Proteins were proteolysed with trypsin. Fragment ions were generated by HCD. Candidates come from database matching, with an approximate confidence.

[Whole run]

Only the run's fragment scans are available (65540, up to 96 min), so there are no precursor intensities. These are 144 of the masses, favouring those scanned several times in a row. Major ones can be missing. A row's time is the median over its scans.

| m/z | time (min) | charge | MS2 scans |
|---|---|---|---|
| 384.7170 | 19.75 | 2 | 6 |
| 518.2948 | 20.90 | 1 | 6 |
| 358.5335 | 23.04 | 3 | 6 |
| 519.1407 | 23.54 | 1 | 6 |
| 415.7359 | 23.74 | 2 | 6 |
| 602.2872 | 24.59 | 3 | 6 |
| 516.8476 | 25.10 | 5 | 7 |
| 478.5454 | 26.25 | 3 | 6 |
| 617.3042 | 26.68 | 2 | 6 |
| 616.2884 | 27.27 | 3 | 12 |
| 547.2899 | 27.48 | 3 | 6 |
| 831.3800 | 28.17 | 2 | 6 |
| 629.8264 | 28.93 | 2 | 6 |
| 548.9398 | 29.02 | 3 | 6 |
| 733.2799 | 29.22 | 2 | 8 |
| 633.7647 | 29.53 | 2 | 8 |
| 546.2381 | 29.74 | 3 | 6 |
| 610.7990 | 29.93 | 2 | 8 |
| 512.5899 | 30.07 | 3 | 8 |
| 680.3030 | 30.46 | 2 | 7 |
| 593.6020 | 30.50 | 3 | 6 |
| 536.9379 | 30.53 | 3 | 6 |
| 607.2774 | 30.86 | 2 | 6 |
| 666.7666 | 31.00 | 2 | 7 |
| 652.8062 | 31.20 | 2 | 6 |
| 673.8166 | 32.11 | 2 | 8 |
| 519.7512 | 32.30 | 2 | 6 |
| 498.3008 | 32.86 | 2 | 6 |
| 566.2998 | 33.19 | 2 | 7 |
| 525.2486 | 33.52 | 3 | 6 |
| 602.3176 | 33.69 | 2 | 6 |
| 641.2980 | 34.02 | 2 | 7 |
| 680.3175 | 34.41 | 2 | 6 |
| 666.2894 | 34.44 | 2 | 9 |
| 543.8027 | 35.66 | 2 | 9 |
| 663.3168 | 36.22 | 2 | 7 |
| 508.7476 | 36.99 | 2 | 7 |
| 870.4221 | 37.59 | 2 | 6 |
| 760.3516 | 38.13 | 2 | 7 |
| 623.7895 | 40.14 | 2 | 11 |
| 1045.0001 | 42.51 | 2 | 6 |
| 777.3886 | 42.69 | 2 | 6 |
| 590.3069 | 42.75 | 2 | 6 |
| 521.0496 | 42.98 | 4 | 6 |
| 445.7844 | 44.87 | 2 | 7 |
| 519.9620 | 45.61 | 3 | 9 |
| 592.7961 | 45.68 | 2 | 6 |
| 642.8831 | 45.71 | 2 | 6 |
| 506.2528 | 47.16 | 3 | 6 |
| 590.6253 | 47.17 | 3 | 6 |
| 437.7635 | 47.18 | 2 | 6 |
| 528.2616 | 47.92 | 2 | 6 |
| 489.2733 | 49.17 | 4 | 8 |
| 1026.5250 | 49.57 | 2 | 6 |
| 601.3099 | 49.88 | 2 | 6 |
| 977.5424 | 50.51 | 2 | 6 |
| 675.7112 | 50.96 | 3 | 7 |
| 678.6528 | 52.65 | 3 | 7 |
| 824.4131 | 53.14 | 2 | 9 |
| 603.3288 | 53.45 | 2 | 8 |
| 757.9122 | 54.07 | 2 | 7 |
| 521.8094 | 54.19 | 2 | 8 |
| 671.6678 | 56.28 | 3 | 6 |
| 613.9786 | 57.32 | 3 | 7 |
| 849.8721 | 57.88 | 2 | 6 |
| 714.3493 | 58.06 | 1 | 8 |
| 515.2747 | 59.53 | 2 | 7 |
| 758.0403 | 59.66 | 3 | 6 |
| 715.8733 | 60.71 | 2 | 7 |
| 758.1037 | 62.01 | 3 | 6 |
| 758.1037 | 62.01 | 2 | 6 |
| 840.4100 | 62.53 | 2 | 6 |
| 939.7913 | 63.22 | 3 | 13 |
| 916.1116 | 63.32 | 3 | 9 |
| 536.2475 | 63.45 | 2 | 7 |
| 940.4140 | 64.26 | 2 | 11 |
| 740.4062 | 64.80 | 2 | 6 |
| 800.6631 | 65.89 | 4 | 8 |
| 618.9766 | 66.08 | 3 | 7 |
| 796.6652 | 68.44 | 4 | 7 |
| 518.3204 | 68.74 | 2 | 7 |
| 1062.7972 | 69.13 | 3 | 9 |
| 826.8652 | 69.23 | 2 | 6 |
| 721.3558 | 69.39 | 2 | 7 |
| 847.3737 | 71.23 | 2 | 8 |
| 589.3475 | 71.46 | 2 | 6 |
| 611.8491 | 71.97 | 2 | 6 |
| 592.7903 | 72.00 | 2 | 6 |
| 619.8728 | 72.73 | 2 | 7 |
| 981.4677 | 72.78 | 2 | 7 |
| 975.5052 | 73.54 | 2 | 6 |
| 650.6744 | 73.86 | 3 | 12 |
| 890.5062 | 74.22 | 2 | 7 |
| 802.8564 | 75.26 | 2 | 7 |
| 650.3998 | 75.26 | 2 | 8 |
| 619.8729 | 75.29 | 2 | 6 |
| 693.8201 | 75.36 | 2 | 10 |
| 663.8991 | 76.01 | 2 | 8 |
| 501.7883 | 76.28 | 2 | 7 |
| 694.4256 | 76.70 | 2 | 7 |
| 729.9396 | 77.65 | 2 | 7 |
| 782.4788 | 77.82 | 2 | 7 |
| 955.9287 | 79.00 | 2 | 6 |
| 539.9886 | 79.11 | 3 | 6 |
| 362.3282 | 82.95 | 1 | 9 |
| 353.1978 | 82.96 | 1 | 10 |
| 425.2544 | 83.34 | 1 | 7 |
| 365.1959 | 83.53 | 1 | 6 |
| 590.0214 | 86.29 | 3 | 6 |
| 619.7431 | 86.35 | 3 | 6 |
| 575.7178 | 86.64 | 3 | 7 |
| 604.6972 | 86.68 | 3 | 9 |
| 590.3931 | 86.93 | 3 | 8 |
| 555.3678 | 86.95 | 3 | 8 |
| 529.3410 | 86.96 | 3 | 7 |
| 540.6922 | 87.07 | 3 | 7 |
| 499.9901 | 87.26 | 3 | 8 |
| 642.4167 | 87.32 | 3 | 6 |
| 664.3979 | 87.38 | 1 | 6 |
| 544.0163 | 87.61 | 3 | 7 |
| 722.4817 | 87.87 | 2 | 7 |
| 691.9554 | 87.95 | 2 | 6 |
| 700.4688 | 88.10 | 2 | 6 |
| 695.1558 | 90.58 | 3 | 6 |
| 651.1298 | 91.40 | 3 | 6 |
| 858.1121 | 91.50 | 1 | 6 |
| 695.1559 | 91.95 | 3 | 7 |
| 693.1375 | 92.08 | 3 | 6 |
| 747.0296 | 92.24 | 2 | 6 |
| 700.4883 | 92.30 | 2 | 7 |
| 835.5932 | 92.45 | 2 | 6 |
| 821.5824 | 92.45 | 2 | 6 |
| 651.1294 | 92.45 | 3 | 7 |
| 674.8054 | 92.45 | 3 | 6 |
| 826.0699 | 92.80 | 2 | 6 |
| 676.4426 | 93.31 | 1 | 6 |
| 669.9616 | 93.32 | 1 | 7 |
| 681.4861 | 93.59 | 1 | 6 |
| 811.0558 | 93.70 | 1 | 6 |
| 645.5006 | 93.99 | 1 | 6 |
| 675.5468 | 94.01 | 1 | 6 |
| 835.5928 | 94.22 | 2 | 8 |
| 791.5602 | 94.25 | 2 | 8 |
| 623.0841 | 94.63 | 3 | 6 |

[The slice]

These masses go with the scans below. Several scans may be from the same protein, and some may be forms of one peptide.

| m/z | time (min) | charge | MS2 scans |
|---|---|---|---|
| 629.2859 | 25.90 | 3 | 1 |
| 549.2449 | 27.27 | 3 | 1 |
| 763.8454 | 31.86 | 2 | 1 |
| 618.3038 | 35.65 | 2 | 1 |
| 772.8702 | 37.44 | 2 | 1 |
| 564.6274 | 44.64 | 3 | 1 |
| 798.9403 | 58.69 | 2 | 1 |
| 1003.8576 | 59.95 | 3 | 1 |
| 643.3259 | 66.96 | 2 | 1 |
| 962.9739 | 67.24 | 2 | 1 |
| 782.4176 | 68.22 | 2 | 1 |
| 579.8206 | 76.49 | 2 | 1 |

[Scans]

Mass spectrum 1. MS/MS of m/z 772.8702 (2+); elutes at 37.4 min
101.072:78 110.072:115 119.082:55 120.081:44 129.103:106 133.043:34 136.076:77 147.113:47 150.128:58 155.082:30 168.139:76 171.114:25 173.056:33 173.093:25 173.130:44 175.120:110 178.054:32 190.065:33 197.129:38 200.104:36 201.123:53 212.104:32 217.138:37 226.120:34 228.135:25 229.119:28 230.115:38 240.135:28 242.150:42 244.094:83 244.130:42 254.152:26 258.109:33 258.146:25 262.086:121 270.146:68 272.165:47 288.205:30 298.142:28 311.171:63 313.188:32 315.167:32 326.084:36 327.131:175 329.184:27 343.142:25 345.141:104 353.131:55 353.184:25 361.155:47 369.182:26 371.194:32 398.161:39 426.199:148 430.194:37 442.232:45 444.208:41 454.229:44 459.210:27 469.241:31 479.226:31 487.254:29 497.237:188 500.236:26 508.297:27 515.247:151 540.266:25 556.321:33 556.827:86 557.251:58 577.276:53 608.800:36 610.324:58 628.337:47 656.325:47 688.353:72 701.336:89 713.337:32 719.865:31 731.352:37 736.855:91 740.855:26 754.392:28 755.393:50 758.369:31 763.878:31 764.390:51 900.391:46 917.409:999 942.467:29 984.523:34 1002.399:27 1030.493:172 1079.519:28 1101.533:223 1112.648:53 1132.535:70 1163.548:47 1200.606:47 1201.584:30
Peaks accounted for: 175.120 -> y1 +R, 577.276 -> y6, 917.409 -> y9 +PNE, 459.210 -> y9²⁺, 1030.493 -> y10 +I, 1101.533 -> y11 +A, 1200.606 -> y12 +V, 173.056 -> b2 +DG, 244.094 -> b3 +A, 345.141 -> b4 +T, 444.208 -> b5 +V, 515.247 -> b6 +A, 628.337 -> b7 +I, 900.391 -> y9-NH3, 327.131 -> b4-H2O, 426.199 -> b5-H2O, 497.237 -> b6-H2O, 610.324 -> b7-H2O, 487.254 -> a6, 155.082 -> AT-H2O internal, 171.114 -> VA internal, 173.093 -> AT internal, 173.130 -> TV-CO internal, 201.123 -> TV internal, 212.104 -> PN internal, 230.115 -> GAT internal, 329.184 -> GATV internal, 454.229 -> IPNE internal
Proposed peptides:
1. DGATVAIPNEGSNSGR, probability 99%

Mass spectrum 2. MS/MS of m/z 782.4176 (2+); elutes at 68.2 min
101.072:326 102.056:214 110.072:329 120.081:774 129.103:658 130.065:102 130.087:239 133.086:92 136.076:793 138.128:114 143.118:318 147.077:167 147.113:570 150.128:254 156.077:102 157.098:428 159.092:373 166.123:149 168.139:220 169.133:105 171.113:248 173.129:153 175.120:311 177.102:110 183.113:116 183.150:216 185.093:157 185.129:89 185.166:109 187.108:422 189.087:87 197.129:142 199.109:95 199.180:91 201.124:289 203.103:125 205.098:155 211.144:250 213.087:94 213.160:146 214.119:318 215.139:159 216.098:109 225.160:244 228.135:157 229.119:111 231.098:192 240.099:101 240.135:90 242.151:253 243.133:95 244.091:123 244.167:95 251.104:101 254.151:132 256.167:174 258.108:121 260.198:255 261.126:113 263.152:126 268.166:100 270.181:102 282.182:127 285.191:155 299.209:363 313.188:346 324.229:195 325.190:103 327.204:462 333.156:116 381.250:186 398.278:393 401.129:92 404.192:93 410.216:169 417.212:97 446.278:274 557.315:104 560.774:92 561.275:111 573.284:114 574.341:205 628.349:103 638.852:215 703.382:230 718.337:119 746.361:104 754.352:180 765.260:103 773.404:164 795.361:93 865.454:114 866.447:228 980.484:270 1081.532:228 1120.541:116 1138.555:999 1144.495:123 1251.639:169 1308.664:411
Peaks accounted for: 147.113 -> y1 +K, 260.198 -> y2 +L, 446.278 -> y3 +W, 574.341 -> y4 +Q, 703.382 -> y5 +E, 866.447 -> y6 +Y, 980.484 -> y7 +N, 1081.532 -> y8 +T, 1138.555 -> y9 +G, 1251.639 -> y10 +L, 1308.664 -> y11 +G, 157.098 -> b2 +VG, 256.167 -> b3 +V, 313.188 -> b4 +G, 130.087 -> y1-NH3, 557.315 -> y4-NH3, 1120.541 -> y9-H2O, 560.774 -> y9-H2O²⁺, 561.275 -> y9-NH3²⁺, 129.103 -> a2, 285.191 -> a4, 773.404 -> precursor-H2O²⁺, 214.119 -> GVG internal, 228.135 -> GLG internal, 270.181 -> VGL internal, 327.204 -> GVGL internal, 101.072 -> imm Q, 102.056 -> imm E, 136.076 -> imm Y, 159.092 -> imm W
Proposed peptides:
1. VGVGLGTNYEQWLK, probability 99%

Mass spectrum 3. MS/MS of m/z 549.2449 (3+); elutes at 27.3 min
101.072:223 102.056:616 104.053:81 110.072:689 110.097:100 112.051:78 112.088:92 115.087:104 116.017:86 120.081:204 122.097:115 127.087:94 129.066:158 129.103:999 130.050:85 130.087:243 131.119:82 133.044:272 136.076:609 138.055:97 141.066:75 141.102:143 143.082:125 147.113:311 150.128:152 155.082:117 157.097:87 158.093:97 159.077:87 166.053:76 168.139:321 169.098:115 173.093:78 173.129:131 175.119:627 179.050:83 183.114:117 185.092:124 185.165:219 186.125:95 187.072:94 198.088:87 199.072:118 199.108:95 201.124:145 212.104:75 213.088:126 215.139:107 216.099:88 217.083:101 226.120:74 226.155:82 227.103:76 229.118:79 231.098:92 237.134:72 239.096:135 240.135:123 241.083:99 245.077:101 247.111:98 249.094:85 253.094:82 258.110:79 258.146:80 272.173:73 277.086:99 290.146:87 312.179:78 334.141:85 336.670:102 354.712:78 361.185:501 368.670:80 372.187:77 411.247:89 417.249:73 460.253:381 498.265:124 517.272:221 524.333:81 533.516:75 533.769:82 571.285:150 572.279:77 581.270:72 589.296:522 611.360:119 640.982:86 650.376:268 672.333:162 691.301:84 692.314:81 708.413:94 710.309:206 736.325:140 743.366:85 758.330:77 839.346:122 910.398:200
Peaks accounted for: 175.119 -> y1 +R, 290.146 -> y2 +D, 361.185 -> y3 +A, 460.253 -> y4 +V, 589.296 -> y5 +E, 736.325 -> y6 +M(ox), 368.670 -> y6²⁺, 201.124 -> b2 +VT, 581.270 -> b5 +HDQ, 710.309 -> b6 +E, 910.398 -> b8 +EA, 158.093 -> y1-NH3, 571.285 -> y5-H2O, 672.333 -> y6-CH4SO, 336.670 -> y6-CH4SO²⁺, 743.366 -> y7-CH4SO, 183.114 -> b2-H2O, 173.129 -> a2, 101.072 -> imm Q, 102.056 -> imm E, 104.053 -> imm M, 110.072 -> imm H, 112.088 -> imm R-NH3
Proposed peptides:
1. VTHDQEEAM(ox)EVADR, probability 99%

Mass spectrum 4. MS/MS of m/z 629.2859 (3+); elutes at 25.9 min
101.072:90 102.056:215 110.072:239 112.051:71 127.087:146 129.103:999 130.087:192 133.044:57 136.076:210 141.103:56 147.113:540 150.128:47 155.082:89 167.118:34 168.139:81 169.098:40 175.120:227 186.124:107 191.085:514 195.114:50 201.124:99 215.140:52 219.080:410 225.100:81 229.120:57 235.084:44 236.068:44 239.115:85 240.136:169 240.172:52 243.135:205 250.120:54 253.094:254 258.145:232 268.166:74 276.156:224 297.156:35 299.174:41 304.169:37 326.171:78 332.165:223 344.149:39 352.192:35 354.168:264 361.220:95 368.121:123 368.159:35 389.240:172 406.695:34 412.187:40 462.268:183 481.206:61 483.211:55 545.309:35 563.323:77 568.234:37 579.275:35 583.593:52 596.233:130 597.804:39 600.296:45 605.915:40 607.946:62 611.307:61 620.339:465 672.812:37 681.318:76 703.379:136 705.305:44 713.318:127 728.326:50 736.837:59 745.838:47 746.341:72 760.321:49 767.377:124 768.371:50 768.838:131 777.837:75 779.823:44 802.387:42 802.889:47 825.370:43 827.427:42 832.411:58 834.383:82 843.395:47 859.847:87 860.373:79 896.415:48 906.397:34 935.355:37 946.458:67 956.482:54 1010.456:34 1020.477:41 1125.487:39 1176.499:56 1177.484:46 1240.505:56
Peaks accounted for: 175.120 -> y1 +R, 361.220 -> y3 +SV, 462.268 -> y4 +T, 620.339 -> y6 +GT, 767.377 -> y7 +M(ox), 896.415 -> y8 +E, 1010.456 -> y9 +N, 1125.487 -> y10 +D, 1240.505 -> y11 +D, 713.318 -> y13²⁺ +GK, 777.837 -> y14²⁺ +E, 834.383 -> y15²⁺ +L, 219.080 -> b2 +M(ox)A, 332.165 -> b3 +L, 545.309 -> y5-H2O, 703.379 -> y7-CH4SO, 946.458 -> y9-CH4SO, 681.318 -> y13-CH4SO²⁺, 745.838 -> y14-CH4SO²⁺, 768.838 -> y14-H2O²⁺, 802.387 -> y15-CH4SO²⁺, 825.370 -> y15-H2O²⁺, 155.082 -> b2-CH4SO, 268.166 -> b3-CH4SO, 191.085 -> a2, 304.169 -> a3, 607.946 -> precursor-CH4SO³⁺, 102.056 -> imm E, 746.341 -> y14-CH4SO²⁺ isotope, 802.889 -> y15-CH4SO²⁺ isotope
Proposed peptides:
1. M(ox)ALEGKDDNEM(ox)GTTSVR, probability 99%

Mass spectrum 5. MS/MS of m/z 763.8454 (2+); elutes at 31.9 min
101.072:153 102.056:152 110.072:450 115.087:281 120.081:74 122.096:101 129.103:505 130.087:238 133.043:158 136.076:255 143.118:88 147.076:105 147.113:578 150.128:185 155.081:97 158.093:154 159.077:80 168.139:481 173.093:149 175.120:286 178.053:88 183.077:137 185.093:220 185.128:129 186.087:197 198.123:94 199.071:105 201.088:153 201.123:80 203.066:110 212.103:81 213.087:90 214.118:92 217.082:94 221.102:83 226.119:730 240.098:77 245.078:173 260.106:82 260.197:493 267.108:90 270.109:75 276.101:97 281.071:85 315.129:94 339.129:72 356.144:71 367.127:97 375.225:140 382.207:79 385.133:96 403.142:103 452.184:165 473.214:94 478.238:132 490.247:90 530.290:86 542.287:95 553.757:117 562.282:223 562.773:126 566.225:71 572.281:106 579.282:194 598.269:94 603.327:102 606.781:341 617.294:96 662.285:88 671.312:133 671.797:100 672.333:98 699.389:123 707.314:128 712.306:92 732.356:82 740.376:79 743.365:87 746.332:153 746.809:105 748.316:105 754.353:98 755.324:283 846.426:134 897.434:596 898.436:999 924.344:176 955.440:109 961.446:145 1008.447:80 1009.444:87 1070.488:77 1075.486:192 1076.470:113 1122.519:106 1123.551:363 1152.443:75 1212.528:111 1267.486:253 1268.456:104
Peaks accounted for: 147.113 -> y1 +K, 260.197 -> y2 +L, 375.225 -> y3 +D, 490.247 -> y4 +D, 961.446 -> y9, 1075.486 -> y10 +N, 1212.528 -> y11 +H, 606.781 -> y11²⁺, 671.312 -> y12²⁺ +E, 186.087 -> b2 +NA, 315.129 -> b3 +E, 452.184 -> b4 +H, 566.225 -> b5 +N, 1152.443 -> b11, 1267.486 -> b12 +D, 129.103 -> y1-H2O, 130.087 -> y1-NH3, 598.269 -> y11-NH3²⁺, 662.285 -> y12-H2O²⁺, 158.093 -> a2, 755.324 -> precursor-NH3²⁺, 102.056 -> imm E, 110.072 -> imm H
Proposed peptides:
1. NAEHNEGADVDDLK, probability 99%

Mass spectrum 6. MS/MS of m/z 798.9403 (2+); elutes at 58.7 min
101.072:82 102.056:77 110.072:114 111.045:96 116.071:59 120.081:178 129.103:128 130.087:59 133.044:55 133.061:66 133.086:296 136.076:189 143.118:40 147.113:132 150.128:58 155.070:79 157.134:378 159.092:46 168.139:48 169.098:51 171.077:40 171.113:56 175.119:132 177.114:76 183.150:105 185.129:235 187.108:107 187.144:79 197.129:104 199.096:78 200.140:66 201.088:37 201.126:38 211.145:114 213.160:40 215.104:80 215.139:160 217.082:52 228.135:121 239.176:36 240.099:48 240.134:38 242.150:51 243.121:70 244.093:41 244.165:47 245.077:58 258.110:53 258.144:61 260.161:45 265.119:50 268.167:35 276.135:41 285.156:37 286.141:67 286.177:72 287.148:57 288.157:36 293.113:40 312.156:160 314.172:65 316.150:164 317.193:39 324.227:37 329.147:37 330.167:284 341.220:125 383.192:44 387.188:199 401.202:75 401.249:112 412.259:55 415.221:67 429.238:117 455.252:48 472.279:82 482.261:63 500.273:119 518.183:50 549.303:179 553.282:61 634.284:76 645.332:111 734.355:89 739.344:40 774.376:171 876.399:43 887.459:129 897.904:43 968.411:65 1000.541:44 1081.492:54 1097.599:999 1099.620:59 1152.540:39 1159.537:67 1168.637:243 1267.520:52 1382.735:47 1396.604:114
Peaks accounted for: 175.119 -> y1 +R, 317.193 -> y3 +AA, 645.332 -> y6 +AQE, 774.376 -> y7 +E, 887.459 -> y8 +I, 1000.541 -> y9 +L, 1097.599 -> y10 +P, 549.303 -> y10²⁺, 1168.637 -> y11 +A, 1382.735 -> y13 +DV, 215.139 -> b2 +LT, 330.167 -> b3 +D, 429.238 -> b4 +V, 500.273 -> b5 +A, 197.129 -> b2-H2O, 312.156 -> b3-H2O, 482.261 -> b5-H2O, 187.144 -> a2, 472.279 -> a5, 268.167 -> VAP internal, 286.141 -> DVA internal, 314.172 -> IEA internal, 316.150 -> TDV internal, 324.227 -> PLI internal, 329.147 -> EAQ internal, 383.192 -> DVAP internal, 387.188 -> TDVA internal, 101.072 -> imm Q, 102.056 -> imm E
Proposed peptides:
1. LTDVAPLIEAQEAAR, probability 99%

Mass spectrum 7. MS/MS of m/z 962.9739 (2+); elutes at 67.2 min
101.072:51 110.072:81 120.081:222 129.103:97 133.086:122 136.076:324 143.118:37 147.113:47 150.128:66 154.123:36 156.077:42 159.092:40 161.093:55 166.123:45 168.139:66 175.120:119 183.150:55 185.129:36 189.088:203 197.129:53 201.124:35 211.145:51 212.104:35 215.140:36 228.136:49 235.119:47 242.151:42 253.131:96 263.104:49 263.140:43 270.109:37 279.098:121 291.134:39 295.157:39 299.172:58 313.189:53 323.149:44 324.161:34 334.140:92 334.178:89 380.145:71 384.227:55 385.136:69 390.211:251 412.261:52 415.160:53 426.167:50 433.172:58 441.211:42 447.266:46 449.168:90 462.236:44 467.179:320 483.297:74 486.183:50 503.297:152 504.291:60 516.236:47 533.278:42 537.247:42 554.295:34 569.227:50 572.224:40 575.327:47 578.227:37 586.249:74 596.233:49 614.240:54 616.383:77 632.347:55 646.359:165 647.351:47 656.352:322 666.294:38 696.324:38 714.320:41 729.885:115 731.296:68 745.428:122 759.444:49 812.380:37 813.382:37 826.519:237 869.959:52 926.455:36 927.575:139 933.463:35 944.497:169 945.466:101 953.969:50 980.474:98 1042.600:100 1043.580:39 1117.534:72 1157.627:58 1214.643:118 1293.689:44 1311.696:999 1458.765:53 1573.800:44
Peaks accounted for: 175.120 -> y1 +R, 390.211 -> y4 +GSA, 503.297 -> y5 +I, 616.383 -> y6 +I, 826.519 -> y8 +PI, 927.575 -> y9 +T, 1042.600 -> y10 +D, 1157.627 -> y11 +D, 1214.643 -> y12 +G, 1311.696 -> y13 +P, 656.352 -> y13²⁺, 1458.765 -> y14 +F, 729.885 -> y14²⁺, 1573.800 -> y15 +D, 189.088 -> b2 +ST, 467.179 -> b4 +YD, 1293.689 -> y13-H2O, 647.351 -> y13-H2O²⁺, 334.140 -> b3-H2O, 449.168 -> b4-H2O, 596.233 -> b5-H2O, 161.093 -> a2, 953.969 -> precursor-H2O²⁺, 183.150 -> PI-CO internal, 211.145 -> PI internal, 263.104 -> DF internal, 270.109 -> PGD internal, 279.098 -> YD internal, 380.145 -> TYD internal, 385.136 -> PGDD internal, 426.167 -> YDF internal, 486.183 -> PGDDT internal, 120.081 -> imm F, 136.076 -> imm Y
Proposed peptides:
1. STYDFPGDDTPIIIGSAR, probability 99%

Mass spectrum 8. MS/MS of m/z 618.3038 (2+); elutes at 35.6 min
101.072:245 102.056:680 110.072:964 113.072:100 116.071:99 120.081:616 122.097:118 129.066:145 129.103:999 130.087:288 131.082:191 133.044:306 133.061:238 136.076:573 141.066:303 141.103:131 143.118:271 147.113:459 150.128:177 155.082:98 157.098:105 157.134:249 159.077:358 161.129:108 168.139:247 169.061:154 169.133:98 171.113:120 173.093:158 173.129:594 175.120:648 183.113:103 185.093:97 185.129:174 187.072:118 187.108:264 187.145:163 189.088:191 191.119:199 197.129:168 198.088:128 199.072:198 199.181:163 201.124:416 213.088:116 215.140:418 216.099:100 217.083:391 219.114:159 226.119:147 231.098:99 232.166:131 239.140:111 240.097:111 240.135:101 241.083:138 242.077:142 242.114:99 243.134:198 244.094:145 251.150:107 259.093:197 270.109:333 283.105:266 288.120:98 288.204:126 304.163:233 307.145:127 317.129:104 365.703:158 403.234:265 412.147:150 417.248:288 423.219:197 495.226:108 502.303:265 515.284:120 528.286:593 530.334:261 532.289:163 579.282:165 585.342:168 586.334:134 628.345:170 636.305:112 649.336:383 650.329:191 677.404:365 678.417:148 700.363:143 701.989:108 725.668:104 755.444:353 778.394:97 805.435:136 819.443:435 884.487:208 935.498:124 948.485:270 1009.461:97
Peaks accounted for: 175.120 -> y1 +R, 304.163 -> y2 +E, 403.234 -> y3 +V, 502.303 -> y4 +V, 649.336 -> y5 +M(ox), 819.443 -> y7 +GI, 948.485 -> y8 +E, 159.077 -> b2 +AS, 288.120 -> b3 +E, 585.342 -> y5-CH4SO, 755.444 -> y7-CH4SO, 884.487 -> y8-CH4SO, 141.066 -> b2-H2O, 270.109 -> b3-H2O, 131.082 -> a2, 102.056 -> imm E
Proposed peptides:
1. ASEEGIM(ox)VVER, probability 99%

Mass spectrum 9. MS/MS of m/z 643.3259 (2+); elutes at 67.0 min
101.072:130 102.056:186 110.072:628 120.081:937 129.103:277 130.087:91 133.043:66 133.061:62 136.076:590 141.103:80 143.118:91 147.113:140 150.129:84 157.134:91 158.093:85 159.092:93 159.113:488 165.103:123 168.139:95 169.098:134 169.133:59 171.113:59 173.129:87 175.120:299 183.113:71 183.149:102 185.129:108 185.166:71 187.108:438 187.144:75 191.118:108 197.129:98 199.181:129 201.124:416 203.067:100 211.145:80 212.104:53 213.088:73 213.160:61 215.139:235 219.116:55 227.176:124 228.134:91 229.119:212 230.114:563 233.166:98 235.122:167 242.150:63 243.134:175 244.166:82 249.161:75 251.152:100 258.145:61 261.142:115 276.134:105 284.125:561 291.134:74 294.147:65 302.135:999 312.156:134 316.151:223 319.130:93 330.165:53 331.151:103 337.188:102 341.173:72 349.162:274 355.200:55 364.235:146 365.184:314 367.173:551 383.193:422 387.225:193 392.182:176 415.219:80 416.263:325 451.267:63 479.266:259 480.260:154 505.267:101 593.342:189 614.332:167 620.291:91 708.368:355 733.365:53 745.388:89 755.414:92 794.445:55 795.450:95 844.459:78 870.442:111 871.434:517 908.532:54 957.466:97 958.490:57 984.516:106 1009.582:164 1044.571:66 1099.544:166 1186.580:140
Peaks accounted for: 133.061 -> y1 +N, 230.114 -> y2 +P, 367.173 -> y3 +H, 480.260 -> y4 +I, 593.342 -> y5 +L, 708.368 -> y6 +D, 871.434 -> y7 +Y, 984.516 -> y8 +L, 1099.544 -> y9 +D, 1186.580 -> y10 +S, 187.108 -> b2 +VS, 302.135 -> b3 +D, 415.219 -> b4 +L, 212.104 -> y2-H2O, 213.088 -> y2-NH3, 349.162 -> y3-H2O, 169.098 -> b2-H2O, 284.125 -> b3-H2O, 159.113 -> a2, 387.225 -> a4, 316.151 -> SDL internal, 364.235 -> LIH internal, 392.182 -> DLY internal, 479.266 -> DLIH internal, 505.267 -> LYDL internal, 110.072 -> imm H, 136.076 -> imm Y
Proposed peptides:
1. VSDLYDLIHPN, probability 99%

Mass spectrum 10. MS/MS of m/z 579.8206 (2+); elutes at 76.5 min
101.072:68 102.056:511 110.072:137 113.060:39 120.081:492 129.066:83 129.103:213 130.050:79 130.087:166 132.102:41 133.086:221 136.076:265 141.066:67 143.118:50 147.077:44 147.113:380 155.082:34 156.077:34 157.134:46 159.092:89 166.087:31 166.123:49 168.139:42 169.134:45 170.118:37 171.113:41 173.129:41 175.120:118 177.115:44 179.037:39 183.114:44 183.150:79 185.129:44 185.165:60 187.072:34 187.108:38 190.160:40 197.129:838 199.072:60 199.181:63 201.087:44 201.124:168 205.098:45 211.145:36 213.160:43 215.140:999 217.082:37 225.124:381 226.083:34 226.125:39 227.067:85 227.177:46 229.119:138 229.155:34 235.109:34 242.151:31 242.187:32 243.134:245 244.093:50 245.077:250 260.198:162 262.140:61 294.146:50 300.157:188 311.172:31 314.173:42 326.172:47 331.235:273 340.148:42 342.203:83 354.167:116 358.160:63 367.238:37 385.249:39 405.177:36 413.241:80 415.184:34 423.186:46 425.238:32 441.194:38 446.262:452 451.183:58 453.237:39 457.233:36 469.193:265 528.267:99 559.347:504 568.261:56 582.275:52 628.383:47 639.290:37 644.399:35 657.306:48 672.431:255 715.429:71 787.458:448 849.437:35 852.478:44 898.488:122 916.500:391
Peaks accounted for: 147.113 -> y1 +K, 260.198 -> y2 +L, 331.235 -> y3 +A, 446.262 -> y4 +D, 559.347 -> y5 +L, 672.431 -> y6 +L, 787.458 -> y7 +D, 916.500 -> y8 +E, 243.134 -> b2 +EL, 129.103 -> y1-H2O, 130.087 -> y1-NH3, 242.187 -> y2-H2O, 898.488 -> y8-H2O, 225.124 -> b2-H2O, 354.167 -> b3-H2O, 469.193 -> b4-H2O, 582.275 -> b5-H2O, 102.056 -> a1, 215.140 -> a2, 157.134 -> AL-CO internal, 185.129 -> AL internal, 187.072 -> DA internal, 199.181 -> LL-CO internal, 201.124 -> DL-CO internal, 217.082 -> ED-CO internal, 227.067 -> ED-H2O internal, 227.177 -> LL internal, 229.119 -> DL internal, 245.077 -> ED internal, 300.157 -> LDA internal, 342.203 -> DLL internal, 358.160 -> LED internal, 413.241 -> LLDA internal, 457.233 -> DLLD internal, 226.125 -> b2-H2O isotope
Proposed peptides:
1. ELEDLLDALK, probability 99%

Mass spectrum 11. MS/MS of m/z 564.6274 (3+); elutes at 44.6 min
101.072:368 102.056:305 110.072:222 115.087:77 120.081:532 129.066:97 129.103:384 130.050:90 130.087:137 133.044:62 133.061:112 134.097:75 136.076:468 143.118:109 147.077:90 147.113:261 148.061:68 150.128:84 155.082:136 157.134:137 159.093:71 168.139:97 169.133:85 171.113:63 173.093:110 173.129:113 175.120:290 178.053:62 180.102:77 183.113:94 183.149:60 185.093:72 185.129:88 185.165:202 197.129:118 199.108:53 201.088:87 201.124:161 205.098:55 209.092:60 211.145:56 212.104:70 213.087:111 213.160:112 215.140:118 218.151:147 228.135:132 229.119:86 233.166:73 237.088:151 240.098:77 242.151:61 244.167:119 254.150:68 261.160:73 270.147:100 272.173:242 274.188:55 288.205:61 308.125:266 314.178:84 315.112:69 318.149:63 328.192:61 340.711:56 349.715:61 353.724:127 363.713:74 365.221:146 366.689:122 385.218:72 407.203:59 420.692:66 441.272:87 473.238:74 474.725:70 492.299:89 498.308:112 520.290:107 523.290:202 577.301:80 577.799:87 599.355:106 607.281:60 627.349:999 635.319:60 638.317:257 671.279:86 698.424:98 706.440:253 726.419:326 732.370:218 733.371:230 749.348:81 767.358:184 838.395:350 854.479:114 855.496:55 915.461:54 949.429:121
Peaks accounted for: 147.113 -> y1 +K, 218.151 -> y2 +A, 365.221 -> y3 +F, 183.113 -> y3²⁺, 523.290 -> y5 +GT, 638.317 -> y6 +D, 767.358 -> y7 +E, 838.395 -> y8 +A, 385.218 -> b3 +LRD, 498.308 -> b4 +L, 627.349 -> b5 +E, 314.178 -> b5²⁺, 726.419 -> b6 +V, 363.713 -> b6²⁺, 854.479 -> b7 +Q, 129.103 -> y1-H2O, 130.087 -> y1-NH3, 201.124 -> y2-NH3, 749.348 -> y7-H2O, 949.429 -> y9-NH3, 474.725 -> y9-H2O²⁺, 599.355 -> a5, 698.424 -> a6, 101.072 -> imm Q, 102.056 -> imm E, 120.081 -> imm F
Proposed peptides:
1. LRDLEVQAEDGTFAK, probability 99%

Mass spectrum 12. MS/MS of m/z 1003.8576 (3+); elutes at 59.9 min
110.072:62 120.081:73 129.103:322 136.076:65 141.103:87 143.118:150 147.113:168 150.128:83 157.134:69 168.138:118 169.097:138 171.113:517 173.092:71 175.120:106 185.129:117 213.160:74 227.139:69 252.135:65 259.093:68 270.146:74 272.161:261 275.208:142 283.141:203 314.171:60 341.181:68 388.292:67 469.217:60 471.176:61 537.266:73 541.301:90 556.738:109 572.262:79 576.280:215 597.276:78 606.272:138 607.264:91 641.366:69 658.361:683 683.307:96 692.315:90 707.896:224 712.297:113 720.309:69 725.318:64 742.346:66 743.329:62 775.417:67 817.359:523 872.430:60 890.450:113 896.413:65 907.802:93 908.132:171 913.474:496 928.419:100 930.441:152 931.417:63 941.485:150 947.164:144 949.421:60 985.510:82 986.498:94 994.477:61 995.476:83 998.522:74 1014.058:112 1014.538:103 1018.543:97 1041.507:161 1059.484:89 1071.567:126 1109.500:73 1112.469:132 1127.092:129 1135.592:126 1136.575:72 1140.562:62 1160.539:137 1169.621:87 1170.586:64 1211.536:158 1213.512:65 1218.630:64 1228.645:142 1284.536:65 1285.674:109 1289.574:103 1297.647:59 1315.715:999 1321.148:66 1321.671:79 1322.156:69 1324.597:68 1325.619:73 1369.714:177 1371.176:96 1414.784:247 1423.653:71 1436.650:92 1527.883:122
Peaks accounted for: 147.113 -> y1 +K, 275.208 -> y2 +K, 388.292 -> y3 +I, 775.417 -> y6 +EEE, 890.450 -> y7 +D, 1018.543 -> y8 +K, 1315.715 -> y11 +PSL, 658.361 -> y11²⁺, 1414.784 -> y12 +V, 707.896 -> y12²⁺, 1527.883 -> y13 +I, 1014.058 -> y18²⁺, 1071.567 -> y19²⁺ +D, 1135.592 -> y20²⁺ +Q, 1228.645 -> y21²⁺ +W, 1285.674 -> y22²⁺ +N, 1369.714 -> y24²⁺ +PA, 913.474 -> y24³⁺, 171.113 -> b2 +VA, 272.161 -> b3 +T, 1284.536 -> b12, 129.103 -> y1-H2O, 872.430 -> y7-H2O, 1127.092 -> y20-NH3²⁺, 537.266 -> b6-NH3, 143.118 -> a2, 252.135 -> ATP-H2O internal, 270.146 -> ATP internal, 283.141 -> PAN internal, 341.181 -> ATPA internal, 541.301 -> PSLKD internal
Proposed peptides:
1. VATPANWQDGDEVVIVPSLKDEEEIKK, probability 99%

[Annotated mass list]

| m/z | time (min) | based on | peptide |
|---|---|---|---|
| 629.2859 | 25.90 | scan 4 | M(ox)ALEGKDDNEM(ox)GTTSVR |
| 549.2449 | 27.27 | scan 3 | VTHDQEEAM(ox)EVADR |
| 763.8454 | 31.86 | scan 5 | NAEHNEGADVDDLK |
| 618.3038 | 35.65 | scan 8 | ASEEGIM(ox)VVER |
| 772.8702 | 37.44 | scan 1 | DGATVAIPNEGSNSGR |
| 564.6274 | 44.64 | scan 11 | LRDLEVQAEDGTFAK |
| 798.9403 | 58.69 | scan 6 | LTDVAPLIEAQEAAR |
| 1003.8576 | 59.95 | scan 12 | VATPANWQDGDEVVIVPSLKDEEEIKK |
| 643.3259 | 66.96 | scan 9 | VSDLYDLIHPN |
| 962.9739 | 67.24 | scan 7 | STYDFPGDDTPIIIGSAR |
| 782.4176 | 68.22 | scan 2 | VGVGLGTNYEQWLK |
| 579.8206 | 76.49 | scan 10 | ELEDLLDALK |